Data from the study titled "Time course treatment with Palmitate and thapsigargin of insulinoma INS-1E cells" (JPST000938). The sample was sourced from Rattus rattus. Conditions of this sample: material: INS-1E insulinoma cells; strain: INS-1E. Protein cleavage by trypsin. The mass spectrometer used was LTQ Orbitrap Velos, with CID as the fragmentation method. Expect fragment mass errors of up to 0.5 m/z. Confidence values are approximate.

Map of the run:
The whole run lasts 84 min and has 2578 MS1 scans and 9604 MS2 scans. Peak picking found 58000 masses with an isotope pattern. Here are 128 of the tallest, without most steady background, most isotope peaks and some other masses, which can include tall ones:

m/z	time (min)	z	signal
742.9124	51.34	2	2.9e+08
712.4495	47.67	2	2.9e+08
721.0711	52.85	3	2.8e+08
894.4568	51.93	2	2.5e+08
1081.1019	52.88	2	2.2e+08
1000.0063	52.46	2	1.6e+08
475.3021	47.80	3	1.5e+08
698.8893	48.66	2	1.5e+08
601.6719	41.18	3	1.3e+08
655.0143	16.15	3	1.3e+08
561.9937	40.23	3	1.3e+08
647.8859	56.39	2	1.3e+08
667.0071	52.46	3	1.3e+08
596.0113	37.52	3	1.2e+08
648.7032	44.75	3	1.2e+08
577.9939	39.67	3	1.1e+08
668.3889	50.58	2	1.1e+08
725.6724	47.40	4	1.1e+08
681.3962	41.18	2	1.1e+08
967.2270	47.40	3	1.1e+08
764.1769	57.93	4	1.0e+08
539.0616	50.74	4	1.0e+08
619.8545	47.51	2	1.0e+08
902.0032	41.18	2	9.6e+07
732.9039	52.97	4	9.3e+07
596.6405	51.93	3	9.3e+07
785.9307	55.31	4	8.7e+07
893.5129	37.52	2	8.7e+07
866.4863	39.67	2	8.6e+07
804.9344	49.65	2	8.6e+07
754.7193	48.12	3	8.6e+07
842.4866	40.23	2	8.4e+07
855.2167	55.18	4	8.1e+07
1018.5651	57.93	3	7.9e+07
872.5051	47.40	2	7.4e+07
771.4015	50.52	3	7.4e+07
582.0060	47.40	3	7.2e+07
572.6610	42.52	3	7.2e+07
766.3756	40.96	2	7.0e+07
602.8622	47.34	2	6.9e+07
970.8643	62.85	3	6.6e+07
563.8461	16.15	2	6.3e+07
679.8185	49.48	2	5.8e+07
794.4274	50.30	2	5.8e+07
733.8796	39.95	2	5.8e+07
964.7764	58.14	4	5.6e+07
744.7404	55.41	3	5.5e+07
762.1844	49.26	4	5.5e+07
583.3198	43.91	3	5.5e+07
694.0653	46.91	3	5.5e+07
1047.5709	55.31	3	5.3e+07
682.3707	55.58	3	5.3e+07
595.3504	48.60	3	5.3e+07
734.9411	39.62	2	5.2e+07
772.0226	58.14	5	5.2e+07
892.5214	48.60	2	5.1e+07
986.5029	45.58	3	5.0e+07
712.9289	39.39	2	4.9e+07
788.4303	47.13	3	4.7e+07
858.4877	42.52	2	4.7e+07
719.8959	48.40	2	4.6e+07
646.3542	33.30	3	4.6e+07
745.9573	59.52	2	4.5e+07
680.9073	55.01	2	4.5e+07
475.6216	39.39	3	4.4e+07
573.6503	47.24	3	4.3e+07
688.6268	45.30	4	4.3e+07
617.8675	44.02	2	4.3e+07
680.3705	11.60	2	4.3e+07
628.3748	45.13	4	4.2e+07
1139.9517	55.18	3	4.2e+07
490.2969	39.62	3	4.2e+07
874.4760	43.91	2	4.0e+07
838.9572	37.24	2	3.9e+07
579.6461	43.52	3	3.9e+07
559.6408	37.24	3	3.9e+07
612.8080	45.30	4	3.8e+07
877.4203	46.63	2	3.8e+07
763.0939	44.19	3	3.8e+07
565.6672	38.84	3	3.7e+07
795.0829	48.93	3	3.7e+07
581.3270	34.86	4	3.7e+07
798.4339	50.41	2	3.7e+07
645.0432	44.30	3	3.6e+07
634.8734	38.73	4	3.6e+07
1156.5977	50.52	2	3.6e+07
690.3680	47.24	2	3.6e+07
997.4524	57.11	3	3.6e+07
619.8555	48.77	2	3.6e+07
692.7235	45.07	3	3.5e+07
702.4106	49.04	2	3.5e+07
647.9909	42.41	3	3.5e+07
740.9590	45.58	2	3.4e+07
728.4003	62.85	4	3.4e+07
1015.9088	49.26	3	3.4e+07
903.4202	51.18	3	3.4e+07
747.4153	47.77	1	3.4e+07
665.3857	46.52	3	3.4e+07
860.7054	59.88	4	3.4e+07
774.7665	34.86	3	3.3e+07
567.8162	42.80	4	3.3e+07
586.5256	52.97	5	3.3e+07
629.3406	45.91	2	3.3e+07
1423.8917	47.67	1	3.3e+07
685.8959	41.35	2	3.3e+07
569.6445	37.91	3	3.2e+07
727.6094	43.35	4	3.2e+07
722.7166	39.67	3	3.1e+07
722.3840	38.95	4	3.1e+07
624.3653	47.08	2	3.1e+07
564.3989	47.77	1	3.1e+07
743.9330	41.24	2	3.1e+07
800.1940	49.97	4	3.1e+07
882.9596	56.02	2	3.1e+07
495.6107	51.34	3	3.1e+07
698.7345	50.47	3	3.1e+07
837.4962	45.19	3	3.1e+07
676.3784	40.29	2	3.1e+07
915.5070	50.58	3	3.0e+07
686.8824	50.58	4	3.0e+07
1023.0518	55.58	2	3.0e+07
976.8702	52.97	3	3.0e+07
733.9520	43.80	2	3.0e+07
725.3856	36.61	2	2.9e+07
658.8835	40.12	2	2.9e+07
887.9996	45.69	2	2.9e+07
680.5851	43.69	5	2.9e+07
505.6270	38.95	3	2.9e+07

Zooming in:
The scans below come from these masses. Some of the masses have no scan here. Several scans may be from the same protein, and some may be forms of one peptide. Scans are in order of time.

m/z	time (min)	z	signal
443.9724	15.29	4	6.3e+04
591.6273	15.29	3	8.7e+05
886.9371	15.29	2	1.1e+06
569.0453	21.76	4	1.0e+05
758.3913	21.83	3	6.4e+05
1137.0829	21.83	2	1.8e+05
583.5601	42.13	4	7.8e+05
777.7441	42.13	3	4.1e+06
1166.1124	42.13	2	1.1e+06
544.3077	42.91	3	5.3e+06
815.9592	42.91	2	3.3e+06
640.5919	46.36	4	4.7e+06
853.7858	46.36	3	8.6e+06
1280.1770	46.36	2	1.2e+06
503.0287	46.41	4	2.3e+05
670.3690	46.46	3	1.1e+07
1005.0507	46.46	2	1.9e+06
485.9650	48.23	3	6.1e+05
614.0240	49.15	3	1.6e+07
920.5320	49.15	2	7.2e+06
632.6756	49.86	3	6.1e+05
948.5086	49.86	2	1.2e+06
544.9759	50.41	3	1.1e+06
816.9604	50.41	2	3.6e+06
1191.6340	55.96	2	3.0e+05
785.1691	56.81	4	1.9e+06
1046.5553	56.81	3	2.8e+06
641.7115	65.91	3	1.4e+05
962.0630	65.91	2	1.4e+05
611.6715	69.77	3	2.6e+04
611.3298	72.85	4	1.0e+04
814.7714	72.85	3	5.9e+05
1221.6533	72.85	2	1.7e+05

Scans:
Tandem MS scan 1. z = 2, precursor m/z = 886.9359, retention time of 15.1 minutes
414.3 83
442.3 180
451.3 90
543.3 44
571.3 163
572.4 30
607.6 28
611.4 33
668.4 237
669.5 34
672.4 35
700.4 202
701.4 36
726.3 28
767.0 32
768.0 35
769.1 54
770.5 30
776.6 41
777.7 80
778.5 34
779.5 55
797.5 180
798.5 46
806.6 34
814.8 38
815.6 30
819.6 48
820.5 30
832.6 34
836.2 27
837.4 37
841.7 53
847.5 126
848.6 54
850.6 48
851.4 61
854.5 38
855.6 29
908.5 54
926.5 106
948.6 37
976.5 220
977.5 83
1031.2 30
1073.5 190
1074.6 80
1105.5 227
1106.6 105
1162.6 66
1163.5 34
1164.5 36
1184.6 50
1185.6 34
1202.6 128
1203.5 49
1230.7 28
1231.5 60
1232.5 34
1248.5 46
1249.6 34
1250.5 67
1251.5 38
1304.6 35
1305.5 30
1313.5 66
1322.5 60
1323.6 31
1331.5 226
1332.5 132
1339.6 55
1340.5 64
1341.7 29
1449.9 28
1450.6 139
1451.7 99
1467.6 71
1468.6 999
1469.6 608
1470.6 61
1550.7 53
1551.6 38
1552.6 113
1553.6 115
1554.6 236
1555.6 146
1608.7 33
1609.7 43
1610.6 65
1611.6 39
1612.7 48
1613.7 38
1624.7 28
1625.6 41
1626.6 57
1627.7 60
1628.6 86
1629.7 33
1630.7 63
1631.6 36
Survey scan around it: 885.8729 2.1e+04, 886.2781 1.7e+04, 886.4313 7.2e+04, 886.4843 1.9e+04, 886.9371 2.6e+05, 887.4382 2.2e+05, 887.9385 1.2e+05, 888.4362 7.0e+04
Interpretation: [iTRAQ8plex]-HEEFEEGC[Carbamidomethyl]K[iTRAQ8plex], near certain, 99%
Source protein: Glyoxalase domain-containing protein 4 (Glod4, Q5I0D1, Rattus norvegicus)
Marked peaks:
a1 414.3
b1 442.3
y1 451.3
a2 543.3
b2 571.3
b2 iso1 572.4
y2 611.4
y3 668.4
y3 iso1 669.5
a3 672.4
b3 700.4
b3 iso1 701.4
y4 797.5
y4 iso1 798.5
b4 847.5
b4 iso1 848.6
y5 926.5
b5 976.5
b5 iso1 977.5
y6 1073.5
y6 iso1 1074.6
b6 1105.5
b6 iso1 1106.6
b7 1162.6
b7 iso1 1163.5
y7-H2O 1184.6
y7 1202.6
y7 iso1 1203.5
b8-H2O 1304.6
b8-H2O iso1 1305.5
b8 1322.5
b8 iso1 1323.6
y8 1331.5
y8 iso1 1332.5

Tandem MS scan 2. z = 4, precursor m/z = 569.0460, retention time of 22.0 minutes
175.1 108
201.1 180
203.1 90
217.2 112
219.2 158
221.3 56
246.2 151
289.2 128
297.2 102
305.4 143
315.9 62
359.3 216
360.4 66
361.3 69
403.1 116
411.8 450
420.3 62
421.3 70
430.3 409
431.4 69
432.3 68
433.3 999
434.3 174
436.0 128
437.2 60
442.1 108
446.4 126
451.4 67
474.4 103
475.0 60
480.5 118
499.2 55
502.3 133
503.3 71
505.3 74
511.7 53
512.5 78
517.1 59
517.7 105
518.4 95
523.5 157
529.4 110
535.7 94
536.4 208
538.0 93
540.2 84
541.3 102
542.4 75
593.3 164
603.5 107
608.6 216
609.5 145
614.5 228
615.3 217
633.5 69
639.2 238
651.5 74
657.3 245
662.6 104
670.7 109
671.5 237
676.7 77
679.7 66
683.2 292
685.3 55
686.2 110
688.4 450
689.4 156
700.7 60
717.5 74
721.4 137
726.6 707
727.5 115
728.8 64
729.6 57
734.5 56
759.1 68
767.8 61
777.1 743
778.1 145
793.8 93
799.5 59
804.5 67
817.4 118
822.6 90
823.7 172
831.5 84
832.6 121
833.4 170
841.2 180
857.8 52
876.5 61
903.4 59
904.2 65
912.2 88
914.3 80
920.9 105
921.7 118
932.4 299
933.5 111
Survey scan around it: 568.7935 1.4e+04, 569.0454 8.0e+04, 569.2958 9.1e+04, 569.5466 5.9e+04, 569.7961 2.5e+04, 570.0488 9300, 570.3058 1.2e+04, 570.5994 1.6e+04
Interpretation: [iTRAQ8plex]-QC[Carbamidomethyl]QTSK[iTRAQ8plex]DEEEALAR, near certain, 99%
Source protein: CWF19-like protein 1 (Cwf19l1, A6JHE9, Rattus norvegicus)
Marked peaks:
y1 175.1
y2 246.2
y3 359.3
y3 iso1 360.4
b4++ 411.8
y4 430.3
y4 iso1 431.4
b1 433.3
b1 iso1 434.3
y5-H2O 541.3
b2 593.3
b6++ 671.5
y9++ 683.2
y6 688.4
y6 iso1 689.4
b3 721.4
y10++ 726.6
y11++ 777.1
y7-H2O 799.5
b4-H2O 804.5
y7 817.4
y12++ 841.2
y13++ 920.9
y8 932.4
y8 iso1 933.5

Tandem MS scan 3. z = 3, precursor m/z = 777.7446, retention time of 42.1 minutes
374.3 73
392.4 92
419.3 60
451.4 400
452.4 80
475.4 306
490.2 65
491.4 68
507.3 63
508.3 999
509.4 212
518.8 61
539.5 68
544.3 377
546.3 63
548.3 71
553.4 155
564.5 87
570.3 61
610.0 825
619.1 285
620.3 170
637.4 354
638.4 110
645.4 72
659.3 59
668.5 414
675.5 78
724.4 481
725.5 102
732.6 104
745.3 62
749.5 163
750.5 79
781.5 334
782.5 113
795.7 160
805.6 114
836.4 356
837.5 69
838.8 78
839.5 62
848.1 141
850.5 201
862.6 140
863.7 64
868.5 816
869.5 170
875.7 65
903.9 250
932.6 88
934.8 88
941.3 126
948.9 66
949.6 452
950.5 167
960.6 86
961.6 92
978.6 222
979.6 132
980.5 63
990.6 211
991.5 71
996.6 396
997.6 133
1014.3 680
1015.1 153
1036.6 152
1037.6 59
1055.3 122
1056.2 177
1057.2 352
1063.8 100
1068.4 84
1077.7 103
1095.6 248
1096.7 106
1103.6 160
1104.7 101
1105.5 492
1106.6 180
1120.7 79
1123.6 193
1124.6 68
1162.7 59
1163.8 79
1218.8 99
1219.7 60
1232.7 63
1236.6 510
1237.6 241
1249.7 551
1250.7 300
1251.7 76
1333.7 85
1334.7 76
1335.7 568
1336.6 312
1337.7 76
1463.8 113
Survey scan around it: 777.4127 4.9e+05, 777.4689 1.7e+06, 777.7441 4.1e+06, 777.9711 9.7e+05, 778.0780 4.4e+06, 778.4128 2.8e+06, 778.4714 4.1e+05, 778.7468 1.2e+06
Interpretation: [iTRAQ8plex]-NSNSEISSIVQSGSEGK[iTRAQ8plex], near certain, 99%
Source protein: E3 SUMO-protein ligase RanBP2 (Ranbp2, A0A8I5YC36, Rattus norvegicus)
Marked peaks:
b1 419.3
y1 451.4
y1 iso1 452.4
b6++ 475.4
y2-NH3 491.4
y2 508.3
y2 iso1 509.4
y8++ 548.3
b8-H2O++ 553.4
b9-H2O++ 610.0
b9++ 619.1
b3 620.3
y3 637.4
y3 iso1 638.4
b10++ 668.5
y4 724.4
y4 iso1 725.5
b11++ 732.6
y5 781.5
y5 iso1 782.5
b5 836.4
b5 iso1 837.5
b14++ 848.1
y6-H2O 850.5
y6 868.5
y6 iso1 869.5
b16++ 941.3
b6 949.6
b6 iso1 950.5
y7-H2O 978.6
y7-H2O iso1 979.6
y7 996.6
y7 iso1 997.6
b7 1036.6
b7 iso1 1037.6
y8 1095.6
y8 iso1 1096.7
b8-H2O 1105.5
b8-H2O iso1 1106.6
b8 1123.6
b8 iso1 1124.6
b9 1236.6
b9 iso1 1237.6
b10 1335.7
b10 iso1 1336.6
b11 1463.8

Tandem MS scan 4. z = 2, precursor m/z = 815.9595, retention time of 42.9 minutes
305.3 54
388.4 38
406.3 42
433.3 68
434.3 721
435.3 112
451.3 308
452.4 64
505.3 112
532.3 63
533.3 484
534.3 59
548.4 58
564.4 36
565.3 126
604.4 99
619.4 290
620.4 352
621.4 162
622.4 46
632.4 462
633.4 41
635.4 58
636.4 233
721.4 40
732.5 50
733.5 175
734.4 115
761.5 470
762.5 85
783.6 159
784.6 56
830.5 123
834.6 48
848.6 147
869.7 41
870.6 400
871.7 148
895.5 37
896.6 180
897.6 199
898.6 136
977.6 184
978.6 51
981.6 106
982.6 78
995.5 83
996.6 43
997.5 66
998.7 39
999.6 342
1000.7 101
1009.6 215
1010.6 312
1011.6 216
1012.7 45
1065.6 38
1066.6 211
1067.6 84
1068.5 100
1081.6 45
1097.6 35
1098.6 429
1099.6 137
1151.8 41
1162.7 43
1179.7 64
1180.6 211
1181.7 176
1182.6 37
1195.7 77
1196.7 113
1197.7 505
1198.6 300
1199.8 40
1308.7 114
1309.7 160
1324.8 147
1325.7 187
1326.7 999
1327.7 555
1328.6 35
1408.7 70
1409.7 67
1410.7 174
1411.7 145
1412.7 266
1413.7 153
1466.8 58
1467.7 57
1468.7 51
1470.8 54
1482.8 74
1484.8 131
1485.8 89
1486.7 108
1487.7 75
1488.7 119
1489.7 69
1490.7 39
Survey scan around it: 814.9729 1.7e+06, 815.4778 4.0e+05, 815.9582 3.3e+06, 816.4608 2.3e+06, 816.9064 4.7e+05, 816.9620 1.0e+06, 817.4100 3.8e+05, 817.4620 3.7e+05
Interpretation: [iTRAQ8plex]-EVVESFANK[iTRAQ8plex], very likely, 90%
Source protein: E3 SUMO-protein ligase RanBP2 (Ranbp2, A0A8I5YC36, Rattus norvegicus)
Marked peaks:
a1 406.3
y1-H2O 433.3
b1 434.3
b1 iso1 435.3
y1 451.3
y1 iso1 452.4
a2 505.3
b2 533.3
b2 iso1 534.3
y2-NH3 548.4
y2 565.3
a3 604.4
y3-NH3 619.4
b3 632.4
b3 iso1 633.4
y3 636.4
a4 733.5
b4 761.5
b4 iso1 762.5
y4 783.6
y4 iso1 784.6
b5-H2O 830.5
b5 848.6
y5 870.6
y5 iso1 871.7
b6-H2O 977.6
b6-H2O iso1 978.6
y6-H2O 981.6
b6 995.5
b6 iso1 996.6
y6 999.6
y6 iso1 1000.7
b7 1066.6
b7 iso1 1067.6
y7-NH3 1081.6
y7 1098.6
y7 iso1 1099.6
b8-H2O 1162.7
y8-H2O 1179.7
b8 1180.6
b8 iso1 1181.7
y8 1197.7
y8 iso1 1198.6

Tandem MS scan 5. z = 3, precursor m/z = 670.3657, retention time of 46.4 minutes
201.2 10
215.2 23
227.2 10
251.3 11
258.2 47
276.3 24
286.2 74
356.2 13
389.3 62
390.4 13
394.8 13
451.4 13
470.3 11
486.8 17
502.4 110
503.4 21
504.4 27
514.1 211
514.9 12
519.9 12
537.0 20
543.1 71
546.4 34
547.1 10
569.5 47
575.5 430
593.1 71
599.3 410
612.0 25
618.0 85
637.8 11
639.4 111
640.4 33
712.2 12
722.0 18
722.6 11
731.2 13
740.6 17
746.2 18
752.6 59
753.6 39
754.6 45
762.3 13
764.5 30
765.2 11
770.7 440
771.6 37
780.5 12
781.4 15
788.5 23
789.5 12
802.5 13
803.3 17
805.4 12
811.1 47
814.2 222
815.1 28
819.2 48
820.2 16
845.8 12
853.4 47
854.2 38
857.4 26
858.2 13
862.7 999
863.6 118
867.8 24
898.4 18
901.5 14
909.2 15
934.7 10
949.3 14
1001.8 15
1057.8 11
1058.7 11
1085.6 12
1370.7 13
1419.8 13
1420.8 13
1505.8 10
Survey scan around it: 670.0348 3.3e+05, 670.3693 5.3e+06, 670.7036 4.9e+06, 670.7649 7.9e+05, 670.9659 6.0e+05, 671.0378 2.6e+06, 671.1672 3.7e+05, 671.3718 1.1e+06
Interpretation: [Acetyl]-GDAPSPEEK[iTRAQ8plex]LHLITR, near certain, 99%
Source protein: Tyrosine--tRNA ligase, cytoplasmic (Yars1, Q4KM49, Rattus norvegicus)
Marked peaks:
b2 215.2
y2 276.3
b3 286.2
y3 389.3
y3 iso1 390.4
y4 502.4
y4 iso1 503.4
y10+++ 514.1
y11+++ 543.1
y12+++ 575.5
y7++ 593.1
y13+++ 599.3
y5 639.4
y5 iso1 640.4
y6 752.6
b11++ 754.6
y10++ 770.7
b12++ 811.1
y11++ 814.2
y12++ 862.7
b13++ 867.8
b10 1370.7

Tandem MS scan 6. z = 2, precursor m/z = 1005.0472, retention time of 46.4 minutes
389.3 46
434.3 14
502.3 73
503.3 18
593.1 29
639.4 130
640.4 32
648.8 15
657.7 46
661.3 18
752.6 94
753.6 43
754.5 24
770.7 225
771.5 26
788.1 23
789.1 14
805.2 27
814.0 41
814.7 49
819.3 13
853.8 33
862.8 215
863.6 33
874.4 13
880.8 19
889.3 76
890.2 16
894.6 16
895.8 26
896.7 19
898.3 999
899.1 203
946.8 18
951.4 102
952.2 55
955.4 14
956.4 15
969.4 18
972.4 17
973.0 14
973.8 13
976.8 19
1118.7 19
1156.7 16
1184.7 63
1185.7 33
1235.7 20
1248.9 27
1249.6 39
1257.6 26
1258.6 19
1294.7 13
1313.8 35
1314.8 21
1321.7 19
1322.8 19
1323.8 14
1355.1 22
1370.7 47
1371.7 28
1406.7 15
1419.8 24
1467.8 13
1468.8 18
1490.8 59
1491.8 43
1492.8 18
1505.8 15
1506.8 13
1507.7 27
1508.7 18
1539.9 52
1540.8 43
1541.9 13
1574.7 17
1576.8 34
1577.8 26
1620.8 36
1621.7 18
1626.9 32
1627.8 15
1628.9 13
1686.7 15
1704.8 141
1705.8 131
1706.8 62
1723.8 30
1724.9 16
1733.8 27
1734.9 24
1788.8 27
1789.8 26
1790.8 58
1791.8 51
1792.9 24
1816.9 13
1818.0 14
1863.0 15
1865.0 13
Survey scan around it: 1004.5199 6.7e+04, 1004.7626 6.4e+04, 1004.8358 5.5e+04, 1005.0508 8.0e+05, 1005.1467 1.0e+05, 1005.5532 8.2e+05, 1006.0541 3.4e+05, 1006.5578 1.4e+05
The same neutral mass as scan 5, at another charge and at about the same time. Recurring here: scan 5's y3, y4, y5, y6, y7++, y10++, y11++ and y12++.
Interpretation: [Acetyl]-GDAPSPEEK[iTRAQ8plex]LHLITR, near certain, 99%
Source protein: Tyrosine--tRNA ligase, cytoplasmic (Yars1, Q4KM49, Rattus norvegicus)
Marked peaks:
y3 389.3
y4 502.3
y4 iso1 503.3
y7++ 593.1
y5 639.4
y5 iso1 640.4
y8++ 657.7
y6 752.6
y6 iso1 753.6
y10++ 770.7
y11++ 814.0
y12++ 862.8
y13++ 898.3
y7 1184.7
y7 iso1 1185.7
b9 1257.6
b9 iso1 1258.6
y8 1313.8
y8 iso1 1314.8
b10 1370.7
b10 iso1 1371.7
b11-NH3 1490.8
b11-NH3 iso1 1491.8
b11 1507.7
b11 iso1 1508.7
y10 1539.9
y10 iso1 1540.8
b12 1620.8
b12 iso1 1621.7
y11 1626.9
y11 iso1 1627.8
b13 1733.8
b13 iso1 1734.9

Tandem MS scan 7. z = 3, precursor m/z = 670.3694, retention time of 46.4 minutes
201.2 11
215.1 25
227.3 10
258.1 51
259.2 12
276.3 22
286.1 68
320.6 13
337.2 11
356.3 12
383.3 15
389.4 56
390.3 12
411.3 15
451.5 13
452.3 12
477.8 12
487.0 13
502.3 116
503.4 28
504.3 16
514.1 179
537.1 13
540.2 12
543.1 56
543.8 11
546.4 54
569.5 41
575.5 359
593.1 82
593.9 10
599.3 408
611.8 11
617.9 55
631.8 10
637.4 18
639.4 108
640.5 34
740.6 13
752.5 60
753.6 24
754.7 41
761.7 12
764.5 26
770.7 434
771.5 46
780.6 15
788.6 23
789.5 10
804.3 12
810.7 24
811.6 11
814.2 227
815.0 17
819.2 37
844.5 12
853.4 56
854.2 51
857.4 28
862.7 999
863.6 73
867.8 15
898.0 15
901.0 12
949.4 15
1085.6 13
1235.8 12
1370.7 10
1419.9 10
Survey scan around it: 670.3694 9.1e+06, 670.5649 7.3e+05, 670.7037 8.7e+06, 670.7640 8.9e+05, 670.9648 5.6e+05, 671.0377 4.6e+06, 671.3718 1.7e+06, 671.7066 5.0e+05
The same neutral mass as scan 6, at another charge and at about the same time. The peaks in common include that scan's y3, y4, y5, y6, y7++, y10++, y11++ and y12++.
Interpretation: [Acetyl]-GDAPSPEEK[iTRAQ8plex]LHLITR, near certain, 99%
Source protein: Tyrosine--tRNA ligase, cytoplasmic (Yars1, Q4KM49, Rattus norvegicus)
Marked peaks:
b2 215.1
y2 276.3
b3 286.1
y3 389.4
y3 iso1 390.3
y4 502.3
y4 iso1 503.4
y10+++ 514.1
y11+++ 543.1
y12+++ 575.5
y7++ 593.1
y13+++ 599.3
y5 639.4
y5 iso1 640.5
y6 752.5
y6 iso1 753.6
b11++ 754.7
y10++ 770.7
y11++ 814.2
y12++ 862.7
b10 1370.7

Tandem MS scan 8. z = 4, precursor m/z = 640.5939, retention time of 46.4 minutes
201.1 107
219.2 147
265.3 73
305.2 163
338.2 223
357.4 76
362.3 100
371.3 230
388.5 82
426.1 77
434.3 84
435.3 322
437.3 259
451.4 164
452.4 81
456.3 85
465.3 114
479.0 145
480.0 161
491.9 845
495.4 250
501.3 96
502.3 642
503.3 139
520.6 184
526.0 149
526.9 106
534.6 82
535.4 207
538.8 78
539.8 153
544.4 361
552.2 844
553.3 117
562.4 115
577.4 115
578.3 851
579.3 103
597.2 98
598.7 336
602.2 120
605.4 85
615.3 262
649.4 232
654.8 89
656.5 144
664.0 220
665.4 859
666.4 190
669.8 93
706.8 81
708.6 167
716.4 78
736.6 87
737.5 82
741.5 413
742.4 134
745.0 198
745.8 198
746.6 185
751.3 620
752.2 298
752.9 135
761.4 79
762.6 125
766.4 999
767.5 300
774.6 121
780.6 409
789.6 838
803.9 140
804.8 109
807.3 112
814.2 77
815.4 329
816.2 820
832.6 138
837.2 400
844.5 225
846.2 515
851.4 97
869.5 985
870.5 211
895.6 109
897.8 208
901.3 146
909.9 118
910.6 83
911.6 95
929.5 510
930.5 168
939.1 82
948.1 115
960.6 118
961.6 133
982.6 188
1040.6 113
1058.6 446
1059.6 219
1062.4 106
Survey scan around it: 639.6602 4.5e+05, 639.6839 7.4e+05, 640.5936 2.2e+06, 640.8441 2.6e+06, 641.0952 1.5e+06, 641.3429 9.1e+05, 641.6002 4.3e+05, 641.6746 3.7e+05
Interpretation: [iTRAQ8plex]-GTDYQLSK[iTRAQ8plex]EYTLDVYR, near certain, 99%
Source protein: Tyrosine--tRNA ligase, cytoplasmic (Yars1, Q4KM49, Rattus norvegicus)
Marked peaks:
y2 338.2
b1 362.3
a2 435.3
y3 437.3
y4 552.2
y4 iso1 553.3
b3 578.3
b3 iso1 579.3
y5 665.4
y5 iso1 666.4
b4 741.5
b4 iso1 742.4
b8++ 751.3
y6 766.4
y6 iso1 767.5
y10++ 789.6
b9++ 816.2
y11++ 846.2
b5 869.5
b5 iso1 870.5
y12++ 909.9
y7 929.5
y7 iso1 930.5
b11++ 948.1
b6 982.6
y8 1058.6
y8 iso1 1059.6
b13++ 1062.4

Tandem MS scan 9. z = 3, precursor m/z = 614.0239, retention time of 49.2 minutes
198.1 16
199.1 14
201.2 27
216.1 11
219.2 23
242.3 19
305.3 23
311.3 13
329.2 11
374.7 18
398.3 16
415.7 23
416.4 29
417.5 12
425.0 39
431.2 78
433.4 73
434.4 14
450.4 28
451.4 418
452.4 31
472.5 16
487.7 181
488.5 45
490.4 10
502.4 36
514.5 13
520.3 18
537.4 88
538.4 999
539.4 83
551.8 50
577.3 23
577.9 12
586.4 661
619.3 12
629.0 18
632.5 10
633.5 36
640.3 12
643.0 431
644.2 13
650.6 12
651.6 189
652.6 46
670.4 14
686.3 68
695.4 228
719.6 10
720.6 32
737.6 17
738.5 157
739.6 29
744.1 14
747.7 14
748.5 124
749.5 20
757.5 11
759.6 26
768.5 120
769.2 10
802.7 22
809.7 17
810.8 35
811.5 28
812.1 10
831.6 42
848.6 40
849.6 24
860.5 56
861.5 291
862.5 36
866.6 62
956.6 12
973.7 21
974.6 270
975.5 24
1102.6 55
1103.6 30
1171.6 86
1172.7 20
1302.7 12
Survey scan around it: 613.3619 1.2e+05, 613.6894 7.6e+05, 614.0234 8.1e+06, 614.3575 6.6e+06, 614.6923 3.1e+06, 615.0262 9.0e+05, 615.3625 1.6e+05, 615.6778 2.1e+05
Interpretation: [iTRAQ8plex]-QGEELLQSLSK[iTRAQ8plex], near certain, 99%
Source protein: Stalled ribosome sensor GCN1 (Gcn1, F1LRI5, Rattus norvegicus)
Marked peaks:
y5-H2O++ 425.0
b5++ 431.2
y1 451.4
y1 iso1 452.4
b6++ 487.7
y2 538.4
y2 iso1 539.4
b7++ 551.8
b8-H2O++ 586.4
y3-H2O 633.5
b9-H2O++ 643.0
y3 651.6
y3 iso1 652.6
b10++ or y10-H2O++ 695.4
y4-H2O 720.6
y4 738.5
y4 iso1 739.6
b4 748.5
b4 iso1 749.5
y5-H2O 848.6
y5-H2O iso1 849.6
b5 861.5
b5 iso1 862.5
y5 866.6
b6 974.6
b6 iso1 975.5
b7 1102.6
b7 iso1 1103.6
b8-H2O 1171.6

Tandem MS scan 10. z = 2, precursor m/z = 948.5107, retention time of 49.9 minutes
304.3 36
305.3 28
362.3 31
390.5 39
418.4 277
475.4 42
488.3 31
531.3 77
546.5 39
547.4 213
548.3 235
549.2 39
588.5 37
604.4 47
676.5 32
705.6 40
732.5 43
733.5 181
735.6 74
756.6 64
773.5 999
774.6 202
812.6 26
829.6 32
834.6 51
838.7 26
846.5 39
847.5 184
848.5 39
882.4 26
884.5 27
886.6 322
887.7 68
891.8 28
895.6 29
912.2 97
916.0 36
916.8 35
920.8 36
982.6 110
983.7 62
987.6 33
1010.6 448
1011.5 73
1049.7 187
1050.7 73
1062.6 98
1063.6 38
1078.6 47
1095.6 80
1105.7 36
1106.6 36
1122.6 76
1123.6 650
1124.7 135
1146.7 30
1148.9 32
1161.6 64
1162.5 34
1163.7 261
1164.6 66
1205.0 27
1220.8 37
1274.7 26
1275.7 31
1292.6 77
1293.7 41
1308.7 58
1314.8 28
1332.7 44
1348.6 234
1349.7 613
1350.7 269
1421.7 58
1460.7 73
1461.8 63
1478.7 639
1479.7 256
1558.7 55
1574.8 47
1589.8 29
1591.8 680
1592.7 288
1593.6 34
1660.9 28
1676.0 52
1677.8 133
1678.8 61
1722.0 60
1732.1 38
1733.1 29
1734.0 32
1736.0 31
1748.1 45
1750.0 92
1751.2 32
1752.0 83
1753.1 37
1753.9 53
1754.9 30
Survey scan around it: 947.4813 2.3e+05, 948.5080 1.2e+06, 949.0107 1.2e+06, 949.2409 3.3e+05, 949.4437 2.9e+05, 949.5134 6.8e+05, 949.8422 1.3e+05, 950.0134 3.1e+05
Interpretation: [iTRAQ8plex]-IEGENYLPQPIYR, near certain, 99%
Source protein: Thioredoxin reductase-like selenoprotein T (Selenot, Q1H5H1, Rattus norvegicus)
Marked peaks:
a1 390.5
b1 418.4
y4-NH3 531.3
b2 547.4
y4 548.3
y4 iso1 549.2
b3 604.4
y5 676.5
a4 705.6
b4 733.5
y6-NH3 756.6
y6 773.5
y6 iso1 774.6
b5-H2O 829.6
b5 847.5
b5 iso1 848.5
y7 886.6
y7 iso1 887.7
a6 982.6
b6 1010.6
b6 iso1 1011.5
y8 1049.7
y8 iso1 1050.7
a7 1095.6
b7-H2O 1105.7
b7 1123.6
b7 iso1 1124.7
y9-NH3 1146.7
y9 1163.7
y9 iso1 1164.6
b8 1220.8
y10-H2O 1274.7
y10-NH3 1275.7
y11-NH3 1332.7
b9 1348.6
y11 1349.7
y11 iso1 1350.7
y12-H2O 1460.7
y12 1478.7
y12 iso1 1479.7
b12 1722.0

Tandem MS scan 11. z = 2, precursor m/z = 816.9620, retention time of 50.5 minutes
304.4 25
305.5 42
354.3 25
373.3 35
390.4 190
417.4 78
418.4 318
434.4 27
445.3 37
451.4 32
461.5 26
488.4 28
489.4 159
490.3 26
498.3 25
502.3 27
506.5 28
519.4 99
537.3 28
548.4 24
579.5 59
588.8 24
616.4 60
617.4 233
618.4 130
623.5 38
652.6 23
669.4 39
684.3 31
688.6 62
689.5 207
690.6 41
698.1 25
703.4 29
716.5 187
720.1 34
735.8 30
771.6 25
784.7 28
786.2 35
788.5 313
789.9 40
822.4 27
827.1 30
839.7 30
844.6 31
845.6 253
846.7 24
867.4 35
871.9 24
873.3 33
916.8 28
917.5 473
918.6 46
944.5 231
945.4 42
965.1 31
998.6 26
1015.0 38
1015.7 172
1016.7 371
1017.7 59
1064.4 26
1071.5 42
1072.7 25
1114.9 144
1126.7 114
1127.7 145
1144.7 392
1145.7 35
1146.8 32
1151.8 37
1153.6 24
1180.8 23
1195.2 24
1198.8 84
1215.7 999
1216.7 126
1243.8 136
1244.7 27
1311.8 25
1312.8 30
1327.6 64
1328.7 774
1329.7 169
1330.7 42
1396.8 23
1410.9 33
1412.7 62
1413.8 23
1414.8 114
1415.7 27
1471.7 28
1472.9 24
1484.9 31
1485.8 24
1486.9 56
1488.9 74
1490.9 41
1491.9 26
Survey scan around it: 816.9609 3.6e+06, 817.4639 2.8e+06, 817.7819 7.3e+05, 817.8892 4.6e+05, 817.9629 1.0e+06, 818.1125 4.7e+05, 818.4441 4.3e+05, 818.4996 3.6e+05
Interpretation: [iTRAQ8plex]-LAQVEVAVESQR, near certain, 99%
Source protein: GrpE protein homolog (Grpel2, A0ABK0LM34, Rattus norvegicus)
Marked peaks:
y3-NH3 373.3
a1 390.4
b1 418.4
b2 489.4
b2 iso1 490.3
y4-NH3 502.3
y4 519.4
b3 617.4
y5 618.4
a4 688.6
y6 689.5
y6 iso1 690.6
b4 716.5
y7 788.5
b5 845.6
b5 iso1 846.7
y8 917.5
y8 iso1 918.6
b7 1015.7
y9 1016.7
y9 iso1 1017.7
b8 1114.9
y10-H2O 1126.7
y10-NH3 1127.7
y10 1144.7
y10 iso1 1145.7
y11 1215.7
y11 iso1 1216.7
b9 1243.8
b9 iso1 1244.7
b10-H2O 1312.8

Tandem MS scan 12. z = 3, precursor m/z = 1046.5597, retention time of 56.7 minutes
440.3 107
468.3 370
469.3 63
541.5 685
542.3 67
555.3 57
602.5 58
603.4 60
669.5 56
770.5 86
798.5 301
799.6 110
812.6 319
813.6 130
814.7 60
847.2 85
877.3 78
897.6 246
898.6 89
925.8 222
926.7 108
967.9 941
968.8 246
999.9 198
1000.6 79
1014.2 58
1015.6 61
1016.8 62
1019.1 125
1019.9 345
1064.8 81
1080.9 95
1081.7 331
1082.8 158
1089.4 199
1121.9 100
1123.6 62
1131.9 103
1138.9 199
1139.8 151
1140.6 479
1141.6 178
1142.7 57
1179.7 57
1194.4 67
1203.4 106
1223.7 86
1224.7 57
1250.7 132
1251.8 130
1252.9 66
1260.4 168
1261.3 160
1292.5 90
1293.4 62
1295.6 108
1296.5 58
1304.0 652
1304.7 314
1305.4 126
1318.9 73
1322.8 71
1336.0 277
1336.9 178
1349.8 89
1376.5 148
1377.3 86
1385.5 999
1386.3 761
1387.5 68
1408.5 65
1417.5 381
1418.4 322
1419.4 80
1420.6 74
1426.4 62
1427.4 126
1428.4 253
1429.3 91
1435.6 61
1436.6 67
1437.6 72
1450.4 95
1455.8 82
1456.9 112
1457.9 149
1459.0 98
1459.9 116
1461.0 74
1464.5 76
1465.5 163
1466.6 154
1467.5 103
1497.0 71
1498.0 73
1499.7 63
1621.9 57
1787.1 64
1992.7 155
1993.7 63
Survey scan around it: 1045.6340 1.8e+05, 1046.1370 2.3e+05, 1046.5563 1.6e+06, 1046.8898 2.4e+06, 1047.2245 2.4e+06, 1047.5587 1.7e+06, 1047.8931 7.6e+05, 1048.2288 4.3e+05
Interpretation: [iTRAQ8plex]-YSNEVQDM[Oxidation]VLSNAVADRIPIAVSGIR, near certain, 99%
Source protein: Stalled ribosome sensor GCN1 (Gcn1, F1LRI5, Rattus norvegicus)
Marked peaks:
a1 440.3
b1 468.3
b1 iso1 469.3
y10++ 541.5
b2 555.3
y6 602.5
b3 669.5
b4 798.5
b4 iso1 799.6
y8 812.6
y8 iso1 813.6
b5 897.6
b5 iso1 898.6
y19++ 999.9
b16-H2O++ 1019.9
y10-NH3 1064.8
y10 1081.7
y10 iso1 1082.8
b7-NH3 1123.6
b7 1140.6
b7 iso1 1141.6
y11-NH3 1179.7
y12-NH3 1250.7
y12-NH3 iso1 1251.8
y24++ 1292.5
b21++ 1304.0
y25++ 1336.0
b10 1499.7
y16-NH3 1621.9

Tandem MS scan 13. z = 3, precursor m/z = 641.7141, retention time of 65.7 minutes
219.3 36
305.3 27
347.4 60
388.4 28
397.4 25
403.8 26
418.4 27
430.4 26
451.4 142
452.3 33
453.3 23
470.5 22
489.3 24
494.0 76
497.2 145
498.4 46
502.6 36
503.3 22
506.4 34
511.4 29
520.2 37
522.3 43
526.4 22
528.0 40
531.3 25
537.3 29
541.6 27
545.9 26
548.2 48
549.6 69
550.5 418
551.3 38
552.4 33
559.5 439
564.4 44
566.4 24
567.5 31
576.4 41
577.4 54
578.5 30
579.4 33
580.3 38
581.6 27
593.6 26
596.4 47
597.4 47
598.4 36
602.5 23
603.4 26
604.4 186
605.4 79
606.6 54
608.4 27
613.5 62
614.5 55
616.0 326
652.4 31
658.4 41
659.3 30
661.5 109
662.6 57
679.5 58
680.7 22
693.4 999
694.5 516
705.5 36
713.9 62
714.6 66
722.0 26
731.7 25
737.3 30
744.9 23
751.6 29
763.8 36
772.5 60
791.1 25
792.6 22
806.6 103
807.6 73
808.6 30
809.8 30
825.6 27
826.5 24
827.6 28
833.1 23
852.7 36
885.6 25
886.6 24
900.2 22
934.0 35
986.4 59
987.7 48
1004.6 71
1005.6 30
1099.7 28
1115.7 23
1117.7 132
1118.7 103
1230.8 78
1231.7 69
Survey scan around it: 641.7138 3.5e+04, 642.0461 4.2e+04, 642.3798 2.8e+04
Interpretation: [iTRAQ8plex]-LAEVAESLIPVPGAPR, near certain, 99%
Source protein: Transmembrane protein 102 (Tmem102, F1M0L2, Rattus norvegicus)
Marked peaks:
y8++ 403.8
b1 418.4
y9-H2O++ 451.4
y5 497.2
y5 iso1 498.4
b8-H2O++ 550.5
b8++ 559.5
y6 596.4
b9++ 616.0
y7 693.4
y7 iso1 694.5
y8 806.6
b7 1004.6
b7 iso1 1005.6
b8 1117.7
b8 iso1 1118.7
b9 1230.8
b9 iso1 1231.7

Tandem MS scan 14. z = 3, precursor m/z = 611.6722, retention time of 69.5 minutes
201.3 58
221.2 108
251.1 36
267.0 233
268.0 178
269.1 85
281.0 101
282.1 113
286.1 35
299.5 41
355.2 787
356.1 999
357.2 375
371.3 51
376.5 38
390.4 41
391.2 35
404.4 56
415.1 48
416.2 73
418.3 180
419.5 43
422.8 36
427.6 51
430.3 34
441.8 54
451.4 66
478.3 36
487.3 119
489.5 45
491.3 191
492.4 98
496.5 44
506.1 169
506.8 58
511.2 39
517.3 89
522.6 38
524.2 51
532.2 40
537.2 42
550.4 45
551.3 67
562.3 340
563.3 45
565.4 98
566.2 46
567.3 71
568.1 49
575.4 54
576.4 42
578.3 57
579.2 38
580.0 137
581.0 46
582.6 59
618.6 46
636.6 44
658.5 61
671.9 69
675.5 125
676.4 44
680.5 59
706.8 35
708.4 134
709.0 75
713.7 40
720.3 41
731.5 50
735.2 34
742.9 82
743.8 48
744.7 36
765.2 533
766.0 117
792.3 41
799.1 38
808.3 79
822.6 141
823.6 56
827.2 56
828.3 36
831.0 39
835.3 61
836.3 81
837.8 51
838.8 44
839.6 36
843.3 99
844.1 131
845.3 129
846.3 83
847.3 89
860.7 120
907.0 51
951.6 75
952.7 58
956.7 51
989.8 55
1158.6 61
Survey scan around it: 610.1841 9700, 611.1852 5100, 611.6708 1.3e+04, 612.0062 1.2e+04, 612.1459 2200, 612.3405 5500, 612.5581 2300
Interpretation: no peptide assigned

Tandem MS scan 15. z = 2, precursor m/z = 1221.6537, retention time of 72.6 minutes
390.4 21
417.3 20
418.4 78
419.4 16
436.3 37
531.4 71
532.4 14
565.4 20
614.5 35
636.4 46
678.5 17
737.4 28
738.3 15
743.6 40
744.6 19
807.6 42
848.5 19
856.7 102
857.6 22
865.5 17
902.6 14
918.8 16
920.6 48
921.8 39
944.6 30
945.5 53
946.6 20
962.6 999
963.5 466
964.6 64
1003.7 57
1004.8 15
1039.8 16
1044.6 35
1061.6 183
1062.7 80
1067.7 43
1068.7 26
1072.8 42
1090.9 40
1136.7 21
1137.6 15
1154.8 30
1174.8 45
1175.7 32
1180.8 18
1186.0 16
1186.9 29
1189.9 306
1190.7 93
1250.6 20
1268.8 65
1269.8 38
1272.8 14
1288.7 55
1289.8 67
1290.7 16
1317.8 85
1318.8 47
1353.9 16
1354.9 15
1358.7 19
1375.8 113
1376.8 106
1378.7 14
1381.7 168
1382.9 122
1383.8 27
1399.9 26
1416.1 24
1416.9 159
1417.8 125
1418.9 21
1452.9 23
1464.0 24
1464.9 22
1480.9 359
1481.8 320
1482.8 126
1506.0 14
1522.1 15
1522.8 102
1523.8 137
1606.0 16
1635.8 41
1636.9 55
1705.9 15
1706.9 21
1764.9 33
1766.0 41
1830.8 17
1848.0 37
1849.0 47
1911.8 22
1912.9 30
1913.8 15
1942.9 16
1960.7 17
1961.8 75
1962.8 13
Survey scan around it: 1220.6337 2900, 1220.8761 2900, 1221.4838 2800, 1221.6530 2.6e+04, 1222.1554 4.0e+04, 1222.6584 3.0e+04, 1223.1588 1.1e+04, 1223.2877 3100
Interpretation: [iTRAQ8plex]-IIM[Oxidation]ELFSNIVPQTAENFR, near certain, 99%
Source protein: E3 SUMO-protein ligase RanBP2 (Ranbp2, A0A8I5YC36, Rattus norvegicus)
Marked peaks:
a1 390.4
b1 418.4
b1 iso1 419.4
y3 436.3
y5 636.4
b3 678.5
y6 737.4
y6 iso1 738.3
b4 807.6
b5-H2O 902.6
b5 920.6
y8-H2O 944.6
y8-NH3 945.5
y8-NH3 iso1 946.6
y8 962.6
y8 iso1 963.5
y9-NH3 1044.6
y9 1061.6
y9 iso1 1062.7
b6 1067.7
b6 iso1 1068.7
b7-H2O 1136.7
b7-H2O iso1 1137.6
b7 1154.8
y10 1174.8
y10 iso1 1175.7
b8-H2O 1250.6
b8 1268.8
b8 iso1 1269.8
y11 1288.7
y12 1375.8
y12 iso1 1376.8
b9 1381.7
b9 iso1 1382.9
a10 1452.9
b10-NH3 1464.0
b10-NH3 iso1 1464.9
b10 1480.9
b10 iso1 1481.8
y13 1522.8
y14 1635.8
y15 1764.9
y15 iso1 1766.0

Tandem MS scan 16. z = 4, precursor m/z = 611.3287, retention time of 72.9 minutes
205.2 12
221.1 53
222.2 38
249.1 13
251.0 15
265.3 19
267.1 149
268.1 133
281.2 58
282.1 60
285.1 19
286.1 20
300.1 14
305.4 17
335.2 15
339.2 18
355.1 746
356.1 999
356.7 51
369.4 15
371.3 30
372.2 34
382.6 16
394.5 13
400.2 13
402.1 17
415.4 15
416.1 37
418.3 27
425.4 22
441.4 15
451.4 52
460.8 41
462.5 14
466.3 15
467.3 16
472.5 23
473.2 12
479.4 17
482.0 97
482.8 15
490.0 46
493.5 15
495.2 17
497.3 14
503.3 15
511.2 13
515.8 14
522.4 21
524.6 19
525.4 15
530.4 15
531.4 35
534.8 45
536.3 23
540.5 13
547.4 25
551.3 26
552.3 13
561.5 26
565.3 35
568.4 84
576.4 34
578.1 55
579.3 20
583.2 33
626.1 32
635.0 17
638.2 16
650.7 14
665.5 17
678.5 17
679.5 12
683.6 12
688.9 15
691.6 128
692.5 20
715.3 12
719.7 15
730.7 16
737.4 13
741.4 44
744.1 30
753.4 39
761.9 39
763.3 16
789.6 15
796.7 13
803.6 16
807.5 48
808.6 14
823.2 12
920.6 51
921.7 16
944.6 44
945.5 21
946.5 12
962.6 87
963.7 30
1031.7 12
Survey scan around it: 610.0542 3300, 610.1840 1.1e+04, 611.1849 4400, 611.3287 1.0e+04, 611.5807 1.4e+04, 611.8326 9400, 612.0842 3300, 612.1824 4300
The same neutral mass as scan 15, at another charge and at about the same time. Shared peaks include scan 15's b4, b5 and y8.
Interpretation: [iTRAQ8plex]-IIM[Oxidation]ELFSNIVPQTAENFR, very likely, 90%
Source protein: E3 SUMO-protein ligase RanBP2 (Ranbp2, A0A8I5YC36, Rattus norvegicus)
Marked peaks:
y8++ 482.0
y4-H2O 547.4
y4 565.3
b9++ 691.6
y13++ 761.9
b4 807.5
b4 iso1 808.6
b5 920.6
b5 iso1 921.7
y8-H2O 944.6
y8-H2O iso1 945.5
y8 962.6
y8 iso1 963.7

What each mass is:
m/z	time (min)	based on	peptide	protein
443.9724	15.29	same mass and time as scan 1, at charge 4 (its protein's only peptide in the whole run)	[iTRAQ8plex]-HEEFEEGC[Carbamidomethyl]K[iTRAQ8plex]	Glod4 (rests on one peptide)
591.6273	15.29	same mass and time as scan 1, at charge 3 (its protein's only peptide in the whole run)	[iTRAQ8plex]-HEEFEEGC[Carbamidomethyl]K[iTRAQ8plex]	Glod4 (rests on one peptide)
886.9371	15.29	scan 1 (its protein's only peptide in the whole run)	[iTRAQ8plex]-HEEFEEGC[Carbamidomethyl]K[iTRAQ8plex]	Glod4 (rests on one peptide)
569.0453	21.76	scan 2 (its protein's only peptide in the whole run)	[iTRAQ8plex]-QC[Carbamidomethyl]QTSK[iTRAQ8plex]DEEEALAR	Cwf19l1 (rests on one peptide)
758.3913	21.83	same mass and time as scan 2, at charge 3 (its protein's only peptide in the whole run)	[iTRAQ8plex]-QC[Carbamidomethyl]QTSK[iTRAQ8plex]DEEEALAR	Cwf19l1 (rests on one peptide)
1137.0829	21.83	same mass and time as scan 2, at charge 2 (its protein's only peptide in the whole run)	[iTRAQ8plex]-QC[Carbamidomethyl]QTSK[iTRAQ8plex]DEEEALAR	Cwf19l1 (rests on one peptide)
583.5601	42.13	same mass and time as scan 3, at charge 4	[iTRAQ8plex]-NSNSEISSIVQSGSEGK[iTRAQ8plex]	Ranbp2
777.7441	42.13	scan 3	[iTRAQ8plex]-NSNSEISSIVQSGSEGK[iTRAQ8plex]	Ranbp2
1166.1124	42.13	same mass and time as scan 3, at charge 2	[iTRAQ8plex]-NSNSEISSIVQSGSEGK[iTRAQ8plex]	Ranbp2
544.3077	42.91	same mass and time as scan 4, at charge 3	[iTRAQ8plex]-EVVESFANK[iTRAQ8plex]	Ranbp2
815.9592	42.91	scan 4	[iTRAQ8plex]-EVVESFANK[iTRAQ8plex]	Ranbp2
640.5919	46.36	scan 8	[iTRAQ8plex]-GTDYQLSK[iTRAQ8plex]EYTLDVYR	Yars1
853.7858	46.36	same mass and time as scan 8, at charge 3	[iTRAQ8plex]-GTDYQLSK[iTRAQ8plex]EYTLDVYR	Yars1
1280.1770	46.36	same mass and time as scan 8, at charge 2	[iTRAQ8plex]-GTDYQLSK[iTRAQ8plex]EYTLDVYR	Yars1
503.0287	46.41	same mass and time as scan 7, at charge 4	[Acetyl]-GDAPSPEEK[iTRAQ8plex]LHLITR	Yars1
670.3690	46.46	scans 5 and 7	[Acetyl]-GDAPSPEEK[iTRAQ8plex]LHLITR	Yars1
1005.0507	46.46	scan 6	[Acetyl]-GDAPSPEEK[iTRAQ8plex]LHLITR	Yars1
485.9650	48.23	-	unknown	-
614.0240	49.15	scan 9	[iTRAQ8plex]-QGEELLQSLSK[iTRAQ8plex]	Gcn1
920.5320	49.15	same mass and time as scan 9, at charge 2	[iTRAQ8plex]-QGEELLQSLSK[iTRAQ8plex]	Gcn1
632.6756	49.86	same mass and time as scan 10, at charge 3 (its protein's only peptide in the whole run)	[iTRAQ8plex]-IEGENYLPQPIYR	Selenot (rests on one peptide)
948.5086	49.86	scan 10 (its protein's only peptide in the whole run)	[iTRAQ8plex]-IEGENYLPQPIYR	Selenot (rests on one peptide)
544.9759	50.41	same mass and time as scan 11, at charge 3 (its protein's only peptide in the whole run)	[iTRAQ8plex]-LAQVEVAVESQR	Grpel2 (rests on one peptide)
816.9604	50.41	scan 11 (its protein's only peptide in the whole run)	[iTRAQ8plex]-LAQVEVAVESQR	Grpel2 (rests on one peptide)
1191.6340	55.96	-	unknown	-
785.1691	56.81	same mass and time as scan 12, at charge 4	[iTRAQ8plex]-YSNEVQDM[Oxidation]VLSNAVADRIPIAVSGIR	Gcn1
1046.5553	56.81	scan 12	[iTRAQ8plex]-YSNEVQDM[Oxidation]VLSNAVADRIPIAVSGIR	Gcn1
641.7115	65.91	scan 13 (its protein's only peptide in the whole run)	[iTRAQ8plex]-LAEVAESLIPVPGAPR	Tmem102 (rests on one peptide)
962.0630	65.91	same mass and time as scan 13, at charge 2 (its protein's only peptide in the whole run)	[iTRAQ8plex]-LAEVAESLIPVPGAPR	Tmem102 (rests on one peptide)
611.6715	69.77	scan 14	unknown	-
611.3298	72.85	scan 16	[iTRAQ8plex]-IIM[Oxidation]ELFSNIVPQTAENFR	Ranbp2
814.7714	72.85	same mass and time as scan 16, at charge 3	[iTRAQ8plex]-IIM[Oxidation]ELFSNIVPQTAENFR	Ranbp2
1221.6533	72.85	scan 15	[iTRAQ8plex]-IIM[Oxidation]ELFSNIVPQTAENFR	Ranbp2

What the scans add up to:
- Scans 3, 4, 15 and 16: 3 peptides of E3 SUMO-protein ligase RanBP2 (Ranbp2, A0A8I5YC36, Rattus norvegicus). These scans cover residues 371-379, 2431-2447 and 2970-2987 of its 3114 residues.
- Scans 5, 6, 7 and 8: 2 peptides of Tyrosine--tRNA ligase, cytoplasmic (Yars1, Q4KM49, Rattus norvegicus). These scans cover residues 2-16 and 120-135 of its 528 residues.
- Scans 9 and 12: 2 peptides of Stalled ribosome sensor GCN1 (Gcn1, F1LRI5, Rattus norvegicus). These scans cover residues 2505-2530 and 2624-2634 of its 2671 residues.